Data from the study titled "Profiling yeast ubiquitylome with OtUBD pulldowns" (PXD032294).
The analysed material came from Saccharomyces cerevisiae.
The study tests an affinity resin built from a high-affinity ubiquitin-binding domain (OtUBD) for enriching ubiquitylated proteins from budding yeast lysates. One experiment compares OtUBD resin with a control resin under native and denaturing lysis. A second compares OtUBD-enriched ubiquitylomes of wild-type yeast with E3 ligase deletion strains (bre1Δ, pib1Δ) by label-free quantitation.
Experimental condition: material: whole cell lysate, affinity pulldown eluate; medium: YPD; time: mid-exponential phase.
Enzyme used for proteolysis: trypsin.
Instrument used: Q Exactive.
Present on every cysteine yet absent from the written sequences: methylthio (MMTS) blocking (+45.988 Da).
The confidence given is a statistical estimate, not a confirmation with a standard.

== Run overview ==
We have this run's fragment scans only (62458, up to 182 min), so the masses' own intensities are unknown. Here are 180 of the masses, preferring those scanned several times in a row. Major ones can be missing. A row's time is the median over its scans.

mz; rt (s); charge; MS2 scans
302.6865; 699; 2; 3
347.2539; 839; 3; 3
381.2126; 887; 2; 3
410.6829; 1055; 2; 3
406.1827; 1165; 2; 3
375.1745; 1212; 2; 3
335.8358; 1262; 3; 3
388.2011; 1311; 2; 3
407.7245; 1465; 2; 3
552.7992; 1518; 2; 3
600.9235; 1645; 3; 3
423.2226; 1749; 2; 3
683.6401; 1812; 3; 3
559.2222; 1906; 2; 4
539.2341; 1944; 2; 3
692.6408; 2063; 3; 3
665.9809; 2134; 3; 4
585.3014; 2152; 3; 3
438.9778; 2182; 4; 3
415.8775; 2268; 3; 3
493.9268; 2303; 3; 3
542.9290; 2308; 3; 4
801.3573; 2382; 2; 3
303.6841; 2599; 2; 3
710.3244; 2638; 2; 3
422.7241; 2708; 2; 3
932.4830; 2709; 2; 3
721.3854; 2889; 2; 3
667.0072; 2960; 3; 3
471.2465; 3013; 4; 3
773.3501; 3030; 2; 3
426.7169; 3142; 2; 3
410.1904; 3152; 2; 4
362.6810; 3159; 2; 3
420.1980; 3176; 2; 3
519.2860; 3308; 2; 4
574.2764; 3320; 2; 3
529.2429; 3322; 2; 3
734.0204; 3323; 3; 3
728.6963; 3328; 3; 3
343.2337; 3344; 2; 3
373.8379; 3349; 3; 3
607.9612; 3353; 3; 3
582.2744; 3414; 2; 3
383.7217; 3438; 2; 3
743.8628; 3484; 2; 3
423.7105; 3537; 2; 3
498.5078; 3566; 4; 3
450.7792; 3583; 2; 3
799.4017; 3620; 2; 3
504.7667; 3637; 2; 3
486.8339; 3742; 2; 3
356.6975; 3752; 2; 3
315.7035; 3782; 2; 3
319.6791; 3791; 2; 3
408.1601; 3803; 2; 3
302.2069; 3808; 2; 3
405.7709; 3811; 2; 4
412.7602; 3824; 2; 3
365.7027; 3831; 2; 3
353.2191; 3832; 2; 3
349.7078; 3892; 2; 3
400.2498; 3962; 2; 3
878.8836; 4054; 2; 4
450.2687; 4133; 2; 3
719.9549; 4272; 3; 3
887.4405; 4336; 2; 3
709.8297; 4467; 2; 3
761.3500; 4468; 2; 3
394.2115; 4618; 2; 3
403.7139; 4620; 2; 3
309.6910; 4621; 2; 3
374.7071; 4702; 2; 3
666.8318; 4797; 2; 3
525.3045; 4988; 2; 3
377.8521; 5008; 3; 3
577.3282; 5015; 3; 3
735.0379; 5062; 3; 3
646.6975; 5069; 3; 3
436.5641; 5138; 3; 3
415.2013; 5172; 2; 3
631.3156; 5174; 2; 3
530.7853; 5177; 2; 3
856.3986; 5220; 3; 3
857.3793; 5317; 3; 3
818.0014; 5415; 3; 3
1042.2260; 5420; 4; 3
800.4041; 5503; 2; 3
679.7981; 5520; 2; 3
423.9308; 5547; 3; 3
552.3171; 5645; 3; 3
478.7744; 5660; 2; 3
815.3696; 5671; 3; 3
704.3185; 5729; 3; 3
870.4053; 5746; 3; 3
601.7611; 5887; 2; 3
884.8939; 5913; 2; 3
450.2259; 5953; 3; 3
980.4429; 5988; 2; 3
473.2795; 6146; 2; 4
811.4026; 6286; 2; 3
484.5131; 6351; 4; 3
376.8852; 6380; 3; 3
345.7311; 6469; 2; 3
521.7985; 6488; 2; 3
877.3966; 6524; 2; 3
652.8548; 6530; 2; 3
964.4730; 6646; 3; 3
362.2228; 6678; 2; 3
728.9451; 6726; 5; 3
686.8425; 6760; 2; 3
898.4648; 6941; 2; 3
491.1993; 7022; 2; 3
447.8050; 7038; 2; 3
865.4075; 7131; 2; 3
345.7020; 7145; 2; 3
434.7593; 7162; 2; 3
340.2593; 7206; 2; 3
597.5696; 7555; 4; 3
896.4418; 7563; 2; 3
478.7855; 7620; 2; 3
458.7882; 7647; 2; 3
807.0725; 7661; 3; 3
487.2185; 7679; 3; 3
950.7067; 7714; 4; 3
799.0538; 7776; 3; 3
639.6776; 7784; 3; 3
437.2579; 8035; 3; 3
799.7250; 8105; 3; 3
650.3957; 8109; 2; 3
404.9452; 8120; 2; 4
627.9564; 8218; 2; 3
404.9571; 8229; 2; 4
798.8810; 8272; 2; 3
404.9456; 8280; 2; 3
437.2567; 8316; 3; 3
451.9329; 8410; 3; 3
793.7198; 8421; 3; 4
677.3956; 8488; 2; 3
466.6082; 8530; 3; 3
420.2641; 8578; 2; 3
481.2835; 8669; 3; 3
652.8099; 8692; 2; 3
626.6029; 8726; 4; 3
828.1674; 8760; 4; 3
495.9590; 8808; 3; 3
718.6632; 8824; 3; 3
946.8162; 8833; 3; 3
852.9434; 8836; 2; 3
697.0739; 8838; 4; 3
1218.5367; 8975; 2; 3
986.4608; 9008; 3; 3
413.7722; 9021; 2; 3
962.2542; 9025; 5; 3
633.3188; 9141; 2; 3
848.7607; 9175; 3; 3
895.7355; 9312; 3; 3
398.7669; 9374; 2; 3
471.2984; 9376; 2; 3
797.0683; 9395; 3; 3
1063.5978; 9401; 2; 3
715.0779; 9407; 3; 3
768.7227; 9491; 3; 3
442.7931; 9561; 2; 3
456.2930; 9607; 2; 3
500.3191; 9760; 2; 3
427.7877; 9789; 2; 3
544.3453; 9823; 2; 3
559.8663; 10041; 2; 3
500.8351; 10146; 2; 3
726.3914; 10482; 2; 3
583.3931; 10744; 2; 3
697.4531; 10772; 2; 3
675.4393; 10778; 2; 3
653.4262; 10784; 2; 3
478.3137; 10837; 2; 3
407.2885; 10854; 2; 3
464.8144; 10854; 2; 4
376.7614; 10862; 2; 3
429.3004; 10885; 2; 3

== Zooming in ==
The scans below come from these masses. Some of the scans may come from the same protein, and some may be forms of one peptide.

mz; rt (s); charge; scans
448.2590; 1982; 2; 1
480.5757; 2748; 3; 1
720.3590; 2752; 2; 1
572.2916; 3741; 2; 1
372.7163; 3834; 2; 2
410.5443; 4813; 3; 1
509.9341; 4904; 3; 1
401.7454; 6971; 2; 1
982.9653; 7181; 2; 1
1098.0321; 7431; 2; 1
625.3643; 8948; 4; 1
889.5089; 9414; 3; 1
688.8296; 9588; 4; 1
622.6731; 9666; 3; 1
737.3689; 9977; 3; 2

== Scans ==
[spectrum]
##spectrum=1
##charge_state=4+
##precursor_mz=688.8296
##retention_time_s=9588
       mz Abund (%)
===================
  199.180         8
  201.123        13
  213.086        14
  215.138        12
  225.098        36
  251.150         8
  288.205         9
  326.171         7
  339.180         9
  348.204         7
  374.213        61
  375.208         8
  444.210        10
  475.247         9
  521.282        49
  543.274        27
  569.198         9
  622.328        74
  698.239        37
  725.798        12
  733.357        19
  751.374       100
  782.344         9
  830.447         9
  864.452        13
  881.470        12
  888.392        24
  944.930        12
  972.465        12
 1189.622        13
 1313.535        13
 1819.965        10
Peptide candidates: {"SHDN[Deamidated]NEFGSNPLHLPDILETFAQR": 0.50, "SHDNN[Deamidated]EFGSNPLHLPDILETFAQR": 0.45}
The peaks do not settle the modification site.
From: Ubiquitin fusion degradation protein 4 (UFD4, P33202)
Peaks accounted for (best match): y3 (374.213), y4 (521.282), y5 (622.328), y6 (751.374), y7 (864.452), y10 (1189.622), b2 (225.098), b5 (569.198), b6 (698.239), b12 (1313.535), b13^2+ (725.798), b14^2+ (782.344), b16^2+ (888.392), b17^2+ (944.930), y6-18 (733.357), int(PD) (213.086), int(LH) (251.150), int(LPD) (326.171), int(PLH) (348.204)

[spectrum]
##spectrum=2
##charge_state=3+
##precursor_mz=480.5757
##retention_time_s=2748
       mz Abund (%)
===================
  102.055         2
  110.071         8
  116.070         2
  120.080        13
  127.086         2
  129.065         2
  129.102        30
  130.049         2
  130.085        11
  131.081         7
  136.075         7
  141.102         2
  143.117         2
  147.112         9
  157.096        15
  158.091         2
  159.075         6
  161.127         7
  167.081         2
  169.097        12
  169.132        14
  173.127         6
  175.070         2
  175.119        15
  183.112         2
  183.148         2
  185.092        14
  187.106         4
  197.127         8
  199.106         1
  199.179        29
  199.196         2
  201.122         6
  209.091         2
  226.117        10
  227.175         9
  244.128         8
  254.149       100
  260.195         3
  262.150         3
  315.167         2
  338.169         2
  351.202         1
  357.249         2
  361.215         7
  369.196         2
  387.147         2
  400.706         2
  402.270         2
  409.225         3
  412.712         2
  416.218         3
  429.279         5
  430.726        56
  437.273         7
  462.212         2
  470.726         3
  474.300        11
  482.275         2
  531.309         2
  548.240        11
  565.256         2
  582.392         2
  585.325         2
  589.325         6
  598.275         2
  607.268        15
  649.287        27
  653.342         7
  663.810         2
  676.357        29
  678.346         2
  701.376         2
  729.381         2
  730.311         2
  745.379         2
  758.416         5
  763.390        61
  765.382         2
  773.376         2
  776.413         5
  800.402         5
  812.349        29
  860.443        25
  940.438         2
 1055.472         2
Peptide candidates: {"ILSADKYTGNSDR": 0.99}
From: Ubiquitin fusion degradation protein 4 (UFD4, P33202)
Peaks accounted for: y1 (175.119), y5 (548.240), y6 (649.287), y7 (812.349), y8 (940.438), y8^2+ (470.726), y9 (1055.472), y11^2+ (607.268), y12^2+ (663.810), b2 (227.175), y1-17 (158.091), y8-17^2+ (462.212), a2 (199.179), int(ADK) (315.167), imm. Y (136.075)

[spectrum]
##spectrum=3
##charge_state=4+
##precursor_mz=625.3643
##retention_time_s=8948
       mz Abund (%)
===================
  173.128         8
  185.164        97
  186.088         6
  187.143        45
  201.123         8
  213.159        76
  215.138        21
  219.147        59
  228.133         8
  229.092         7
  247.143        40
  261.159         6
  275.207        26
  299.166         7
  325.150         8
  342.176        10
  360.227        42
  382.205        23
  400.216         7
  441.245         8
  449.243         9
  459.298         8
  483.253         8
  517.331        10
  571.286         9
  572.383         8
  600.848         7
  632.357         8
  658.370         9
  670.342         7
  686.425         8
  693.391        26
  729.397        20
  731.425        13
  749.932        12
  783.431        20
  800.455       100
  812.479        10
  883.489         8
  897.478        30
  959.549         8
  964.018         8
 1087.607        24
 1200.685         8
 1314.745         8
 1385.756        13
Peptide candidates: {"VLFVLNNVTLANLNNKVDELKK": 0.99}
From: General negative regulator of transcription subunit 1 (CDC39, P25655)
Peaks accounted for: y2 (275.207), y4 (517.331), y5 (632.357), y6 (731.425), y9 (1087.607), y10 (1200.685), y10^2+ (600.848), y11 (1314.745), y12 (1385.756), y12^2+ (693.391), y13^2+ (749.932), y17^2+ (964.018), b2 (213.159), b3 (360.227), b4 (459.298), b5 (572.383), b6 (686.425), b7 (800.455), b7-17 (783.431), a2 (185.164), int(VT-28) (173.128), int(AN) (186.088), int(TL-28) (187.143), int(VT) (201.123), int(TL) (215.138), int(FV-28) (219.147), int(LN) (228.133), int(NN) (229.092), int(FV) (247.143), int(LF) (261.159), int(LNN) (342.176), int(TLAN) (400.216), int(VLNN) (441.245)

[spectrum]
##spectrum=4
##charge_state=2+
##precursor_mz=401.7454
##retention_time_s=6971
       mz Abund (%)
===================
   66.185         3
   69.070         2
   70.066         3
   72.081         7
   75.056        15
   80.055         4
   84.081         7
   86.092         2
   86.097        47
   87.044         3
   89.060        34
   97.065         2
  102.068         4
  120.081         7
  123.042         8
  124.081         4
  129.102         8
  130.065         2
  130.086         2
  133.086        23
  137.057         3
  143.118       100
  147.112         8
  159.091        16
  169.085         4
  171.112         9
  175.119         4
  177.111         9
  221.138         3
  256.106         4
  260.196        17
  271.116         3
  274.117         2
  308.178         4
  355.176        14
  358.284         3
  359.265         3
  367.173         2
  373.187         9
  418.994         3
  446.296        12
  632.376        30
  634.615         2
Peptide candidates: {"GIWSVLK": 0.50, "GLWSVLK": 0.50}
I/L variants: identical fragment masses.
From: Ubiquitin fusion degradation protein 4 (UFD4, P33202) (or a close relative)
Peaks accounted for (best match): y1 (147.112), y2 (260.196), y3 (359.265), y4 (446.296), y5 (632.376), b2 (171.112), y1-18 (129.102), y1-17 (130.086), y5-17^2+ (308.178), a2 (143.118), int(WS-18) (256.106), int(WS) (274.117), int(WSV-18) (355.176), int(WSV) (373.187), imm. V (72.081), imm. K-17 (84.081), imm. L/I (86.097), imm. W (159.091)

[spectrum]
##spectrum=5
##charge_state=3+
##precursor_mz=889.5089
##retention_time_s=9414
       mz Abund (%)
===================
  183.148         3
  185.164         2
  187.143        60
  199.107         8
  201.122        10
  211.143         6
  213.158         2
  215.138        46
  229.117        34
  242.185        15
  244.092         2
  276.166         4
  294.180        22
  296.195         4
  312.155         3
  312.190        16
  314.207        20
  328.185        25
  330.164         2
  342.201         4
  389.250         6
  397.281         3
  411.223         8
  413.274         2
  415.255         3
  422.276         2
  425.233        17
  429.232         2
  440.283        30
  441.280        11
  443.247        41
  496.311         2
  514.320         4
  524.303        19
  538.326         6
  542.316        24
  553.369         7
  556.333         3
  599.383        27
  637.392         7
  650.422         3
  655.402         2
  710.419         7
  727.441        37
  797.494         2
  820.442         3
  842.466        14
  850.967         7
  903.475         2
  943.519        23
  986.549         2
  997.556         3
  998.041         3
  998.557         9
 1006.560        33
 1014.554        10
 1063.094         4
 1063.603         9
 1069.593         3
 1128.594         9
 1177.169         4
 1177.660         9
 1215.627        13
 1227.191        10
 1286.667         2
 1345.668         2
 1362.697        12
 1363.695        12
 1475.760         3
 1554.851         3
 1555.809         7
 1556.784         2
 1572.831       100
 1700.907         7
Peptide candidates: {"TIVEVLPTLKPIFSNATDQPILTR": 0.99}
From: Ubiquitin fusion degradation protein 4 (UFD4, P33202)
Peaks accounted for: y2 (276.166), y3 (389.250), y5 (599.383), y6 (727.441), y7 (842.466), y8 (943.519), y9 (1014.554), y10 (1128.594), y11 (1215.627), y12 (1362.697), y14 (1572.831), y15 (1700.907), y15^2+ (850.967), y18^2+ (1006.560), y19^2+ (1063.094), y21^2+ (1177.169), b2 (215.138), b3 (314.207), b4 (443.247), b5 (542.316), b6 (655.402), y6-17 (710.419), y12-17 (1345.668), y14-17 (1555.809), y18-18^2+ (997.556), y18-17^2+ (998.041), b3-18 (296.195), b4-18 (425.233), b5-18 (524.303), b6-18 (637.392), a2 (187.143), a4 (415.255), a5 (514.320), int(LP-28) (183.148), int(IV-28) (185.164), int(PT) (199.107), int(VE-28) (201.122), int(LP) (211.143), int(IV) (213.158), int(VE) (229.117), int(LK) (242.185), int(DQ) (244.092), int(LPT-18) (294.180), int(LPT) (312.190), int(VEV) (328.185), int(IVE) (342.201), int(PTLK) (440.283), int(PTLKPI) (650.422), y12 isotope (1363.695)

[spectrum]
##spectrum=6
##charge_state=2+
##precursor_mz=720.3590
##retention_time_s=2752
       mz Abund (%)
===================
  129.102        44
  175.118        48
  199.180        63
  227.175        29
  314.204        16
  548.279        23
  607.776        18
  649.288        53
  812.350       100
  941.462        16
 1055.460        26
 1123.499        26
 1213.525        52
Same neutral mass as scan 2, in a different charge state and at about the same time. Shared peaks include that scan's b2, y1, y6, y7 and y9.
Peptide candidates: {"ILSADKYTGNSDR": 0.99}
From: Ubiquitin fusion degradation protein 4 (UFD4, P33202)
Peaks accounted for: y1 (175.118), y6 (649.288), y7 (812.350), y9 (1055.460), y11 (1213.525), b2 (227.175), b3 (314.204), a2 (199.180)

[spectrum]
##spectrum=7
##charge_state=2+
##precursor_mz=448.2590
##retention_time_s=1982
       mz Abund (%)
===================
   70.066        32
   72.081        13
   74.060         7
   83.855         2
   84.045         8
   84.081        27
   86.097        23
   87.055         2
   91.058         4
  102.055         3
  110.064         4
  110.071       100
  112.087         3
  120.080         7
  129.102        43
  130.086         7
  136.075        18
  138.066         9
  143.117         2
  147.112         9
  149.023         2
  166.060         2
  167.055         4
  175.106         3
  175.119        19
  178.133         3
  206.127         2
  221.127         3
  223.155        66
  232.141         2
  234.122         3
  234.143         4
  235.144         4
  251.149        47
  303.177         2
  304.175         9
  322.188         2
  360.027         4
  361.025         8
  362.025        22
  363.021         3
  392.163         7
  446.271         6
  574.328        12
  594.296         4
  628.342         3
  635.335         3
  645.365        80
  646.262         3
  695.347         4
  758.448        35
Peptide candidates: {"HLAQSLAR": 0.99}
From: General negative regulator of transcription subunit 1 (CDC39, P25655)
Peaks accounted for: y1 (175.119), y4 (446.271), y5 (574.328), y6 (645.365), y7 (758.448), b2 (251.149), b3 (322.188), y6-17 (628.342), b3-18 (304.175), a2 (223.155), imm. Q-17 (84.045), imm. L/I (86.097), imm. H (110.071), imm. R-17 (112.087)

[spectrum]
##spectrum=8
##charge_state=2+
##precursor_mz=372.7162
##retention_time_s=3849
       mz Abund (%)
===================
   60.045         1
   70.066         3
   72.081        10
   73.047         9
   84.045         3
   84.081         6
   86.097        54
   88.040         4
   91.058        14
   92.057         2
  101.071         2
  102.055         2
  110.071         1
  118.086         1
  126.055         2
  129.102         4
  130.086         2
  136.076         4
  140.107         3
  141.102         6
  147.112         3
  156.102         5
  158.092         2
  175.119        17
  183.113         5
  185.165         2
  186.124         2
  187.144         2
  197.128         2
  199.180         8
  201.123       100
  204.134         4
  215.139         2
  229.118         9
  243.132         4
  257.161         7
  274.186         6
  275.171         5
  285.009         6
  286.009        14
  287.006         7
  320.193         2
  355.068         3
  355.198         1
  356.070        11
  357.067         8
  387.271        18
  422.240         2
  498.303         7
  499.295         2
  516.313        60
Peptide candidates: no confident match

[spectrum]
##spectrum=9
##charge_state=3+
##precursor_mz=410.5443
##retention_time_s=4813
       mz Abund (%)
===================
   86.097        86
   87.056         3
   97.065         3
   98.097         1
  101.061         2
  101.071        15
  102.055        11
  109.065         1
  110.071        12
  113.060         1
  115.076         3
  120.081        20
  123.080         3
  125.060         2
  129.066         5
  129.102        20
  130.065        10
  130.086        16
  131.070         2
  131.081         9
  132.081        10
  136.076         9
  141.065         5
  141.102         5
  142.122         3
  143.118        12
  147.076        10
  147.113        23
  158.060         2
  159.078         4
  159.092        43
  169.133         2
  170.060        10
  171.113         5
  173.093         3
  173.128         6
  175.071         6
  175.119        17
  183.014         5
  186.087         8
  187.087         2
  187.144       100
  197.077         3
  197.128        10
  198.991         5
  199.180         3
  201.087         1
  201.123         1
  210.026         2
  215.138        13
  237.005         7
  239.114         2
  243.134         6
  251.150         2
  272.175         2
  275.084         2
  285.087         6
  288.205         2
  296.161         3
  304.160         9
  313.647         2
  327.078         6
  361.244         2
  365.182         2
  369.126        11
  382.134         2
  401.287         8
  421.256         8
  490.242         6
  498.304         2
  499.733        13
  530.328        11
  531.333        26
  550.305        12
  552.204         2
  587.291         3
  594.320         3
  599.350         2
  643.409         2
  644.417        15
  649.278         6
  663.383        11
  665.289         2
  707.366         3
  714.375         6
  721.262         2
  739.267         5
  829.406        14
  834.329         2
Peptide candidates: {"TLWDDTHTIK": 0.99}
From: Ubiquitin fusion degradation protein 4 (UFD4, P33202)
Peaks accounted for: y1 (147.113), y3 (361.244), y4 (498.304), y5 (599.350), y6 (714.375), y7 (829.406), b2 (215.138), y1-18 (129.102), y1-17 (130.086), y8-17^2+ (499.733), b2-18 (197.128), a2 (187.144), int(TH) (239.114), imm. L/I (86.097), imm. H (110.071), imm. W (159.092)

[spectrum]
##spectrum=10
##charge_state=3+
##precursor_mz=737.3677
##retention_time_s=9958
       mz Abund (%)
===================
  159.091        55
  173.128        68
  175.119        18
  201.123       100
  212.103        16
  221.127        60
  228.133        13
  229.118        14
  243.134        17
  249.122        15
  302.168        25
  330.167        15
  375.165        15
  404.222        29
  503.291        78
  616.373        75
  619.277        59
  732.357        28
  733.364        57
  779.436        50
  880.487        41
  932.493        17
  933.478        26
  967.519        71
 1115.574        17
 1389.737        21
Peptide candidates: {"SLTPNYFSWFSTYLVTQR": 0.99}
From: General negative regulator of transcription subunit 1 (CDC39, P25655)
Peaks accounted for: y1 (175.119), y3 (404.222), y4 (503.291), y5 (616.373), y6 (779.436), y7 (880.487), y8 (967.519), b2 (201.123), b3 (302.168), a2 (173.128), int(PN) (212.103), int(PNY) (375.165), imm. W (159.091)

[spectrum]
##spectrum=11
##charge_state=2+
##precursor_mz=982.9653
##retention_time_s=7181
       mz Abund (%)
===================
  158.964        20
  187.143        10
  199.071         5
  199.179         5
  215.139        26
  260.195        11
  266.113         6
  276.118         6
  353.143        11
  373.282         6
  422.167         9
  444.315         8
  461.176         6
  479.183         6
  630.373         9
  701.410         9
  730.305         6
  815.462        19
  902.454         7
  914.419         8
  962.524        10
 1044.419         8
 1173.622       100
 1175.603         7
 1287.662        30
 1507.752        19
Peptide candidates: {"EGPSSGYNPNFNAADAILK": 0.90}
From: Probable transporter MCH4 (MCH4, Q08268)
Peaks accounted for: y2 (260.195), y3 (373.282), y4 (444.315), y6 (630.373), y7 (701.410), y8 (815.462), y9 (962.524), y11 (1173.622), y12 (1287.662), y14 (1507.752), b3-18 (266.113), b4-18 (353.143), int(SGYN) (422.167)

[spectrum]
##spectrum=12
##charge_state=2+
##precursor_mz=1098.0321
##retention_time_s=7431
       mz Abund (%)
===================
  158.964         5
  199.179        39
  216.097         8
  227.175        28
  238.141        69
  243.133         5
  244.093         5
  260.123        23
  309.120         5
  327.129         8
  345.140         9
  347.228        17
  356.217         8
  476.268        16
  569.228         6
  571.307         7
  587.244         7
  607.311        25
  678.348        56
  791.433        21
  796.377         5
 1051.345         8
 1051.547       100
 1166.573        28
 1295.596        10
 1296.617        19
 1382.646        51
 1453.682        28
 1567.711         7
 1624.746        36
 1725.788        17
Peptide candidates: {"LIENTGNASEDPYIAMESLK": 0.99}
From: Ubiquitin fusion degradation protein 4 (UFD4, P33202)
Peaks accounted for: y3 (347.228), y4 (476.268), y5 (607.311), y6 (678.348), y7 (791.433), y9 (1051.547), y10 (1166.573), y12 (1382.646), y13 (1453.682), y15 (1624.746), y16 (1725.788), b2 (227.175), b3 (356.217), b5 (571.307), b8-17 (796.377), a2 (199.179), int(NT) (216.097), int(IE) (243.133), int(EN) (244.093), int(ENT-18) (327.129), int(ENT) (345.140)

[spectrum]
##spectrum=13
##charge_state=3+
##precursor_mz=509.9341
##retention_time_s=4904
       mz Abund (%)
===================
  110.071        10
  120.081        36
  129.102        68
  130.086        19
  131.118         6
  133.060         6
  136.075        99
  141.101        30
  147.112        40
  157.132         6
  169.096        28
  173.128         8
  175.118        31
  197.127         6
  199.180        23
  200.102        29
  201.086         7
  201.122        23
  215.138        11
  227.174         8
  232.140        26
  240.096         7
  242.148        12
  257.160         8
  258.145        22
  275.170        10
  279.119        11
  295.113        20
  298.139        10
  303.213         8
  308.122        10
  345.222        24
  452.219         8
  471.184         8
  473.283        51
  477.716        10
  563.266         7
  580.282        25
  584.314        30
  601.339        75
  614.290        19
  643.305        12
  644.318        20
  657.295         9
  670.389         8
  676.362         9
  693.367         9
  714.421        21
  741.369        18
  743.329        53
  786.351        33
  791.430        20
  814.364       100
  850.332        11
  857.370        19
Peptide candidates: {"DLRNDEALQQLGR": 0.99}
From: Ubiquitin fusion degradation protein 4 (UFD4, P33202)
Peaks accounted for: y1 (175.118), y2 (232.140), y3 (345.222), y4 (473.283), y5 (601.339), y6 (714.421), b5 (614.290), b6 (743.329), b7 (814.364), y5-17 (584.314), a2 (201.122)

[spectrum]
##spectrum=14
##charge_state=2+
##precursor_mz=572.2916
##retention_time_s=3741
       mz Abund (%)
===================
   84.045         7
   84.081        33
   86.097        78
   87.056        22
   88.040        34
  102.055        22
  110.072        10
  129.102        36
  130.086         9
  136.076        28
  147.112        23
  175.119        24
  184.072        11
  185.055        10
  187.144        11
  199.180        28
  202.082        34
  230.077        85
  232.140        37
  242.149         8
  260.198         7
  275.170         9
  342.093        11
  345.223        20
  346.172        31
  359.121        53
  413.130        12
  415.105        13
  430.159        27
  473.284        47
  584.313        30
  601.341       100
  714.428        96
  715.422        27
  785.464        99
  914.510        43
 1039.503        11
Relative to scan 13, this peptide measures about 384.21 Da lighter. Shared peaks include that scan's y1, y2, y3, y4, y5 and y6. Moved by the same mass: scan 13's b5 to 230.077 (b2 here), b6 to 359.121 (b3 here), b7 to 430.159 (b4 here).
Peptide candidates: {"NDEALQQLGR": 0.99}
From: Ubiquitin fusion degradation protein 4 (UFD4, P33202)
Peaks accounted for: y1 (175.119), y2 (232.140), y3 (345.223), y4 (473.284), y5 (601.341), y6 (714.428), y7 (785.464), y8 (914.510), b2 (230.077), b3 (359.121), b4 (430.159), y5-17 (584.313), b3-17 (342.093), b4-17 (413.130), a1 (87.056), a2 (202.082), int(LQ) (242.149), imm. E-18 (84.045), imm. L/I (86.097), imm. D (88.040), imm. E (102.055)

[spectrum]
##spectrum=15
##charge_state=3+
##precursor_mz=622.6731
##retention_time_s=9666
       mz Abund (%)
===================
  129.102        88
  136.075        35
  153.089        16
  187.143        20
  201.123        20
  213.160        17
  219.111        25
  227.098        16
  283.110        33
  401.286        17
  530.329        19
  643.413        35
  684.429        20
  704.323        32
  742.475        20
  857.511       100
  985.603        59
Peptide candidates: {"M[Oxidation]YSGELAIKDVIELLR": 0.90}
From: General negative regulator of transcription subunit 1 (CDC39, P25655)
Peaks accounted for: y3 (401.286), y4 (530.329), y5 (643.413), y6 (742.475), y7 (857.511), y8 (985.603), b7-64 (704.323), a2 (283.110), int(VI) (213.160), imm. Y (136.075)

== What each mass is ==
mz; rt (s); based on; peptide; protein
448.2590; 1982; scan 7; HLAQSLAR; CDC39
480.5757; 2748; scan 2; ILSADKYTGNSDR; UFD4
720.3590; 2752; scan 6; ILSADKYTGNSDR; UFD4
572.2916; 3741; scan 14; NDEALQQLGR; UFD4
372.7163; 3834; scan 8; unknown; -
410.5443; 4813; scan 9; TLWDDTHTIK; UFD4
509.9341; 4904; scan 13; DLRNDEALQQLGR; UFD4
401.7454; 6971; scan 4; GIWSVLK (I or L uncertain); UFD4 (or a close relative)
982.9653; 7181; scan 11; EGPSSGYNPNFNAADAILK; MCH4
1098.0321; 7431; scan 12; LIENTGNASEDPYIAMESLK; UFD4
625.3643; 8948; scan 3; VLFVLNNVTLANLNNKVDELKK; CDC39
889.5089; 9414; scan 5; TIVEVLPTLKPIFSNATDQPILTR; UFD4
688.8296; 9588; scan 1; SHDN[Deamidated]NEFGSNPLHLPDILETFAQR (site uncertain); UFD4
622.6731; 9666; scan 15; M[Oxidation]YSGELAIKDVIELLR; CDC39
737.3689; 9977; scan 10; SLTPNYFSWFSTYLVTQR; CDC39

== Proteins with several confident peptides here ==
- Scans 1, 2, 4, 5, 6, 9, 12, 13 and 14: 8 peptides of Ubiquitin fusion degradation protein 4 (UFD4, P33202). These scans cover residues 105-128, 175-194, 340-363, 483-495, 739-745, 944-953 and 1085-1097 of its 1483 residues. 1 of the peptides could also come from a close relative.
- Scans 3, 7, 10 and 15: 4 peptides of General negative regulator of transcription subunit 1 (CDC39, P25655). These scans cover residues 608-623, 789-828 and 1146-1153 of its 2108 residues.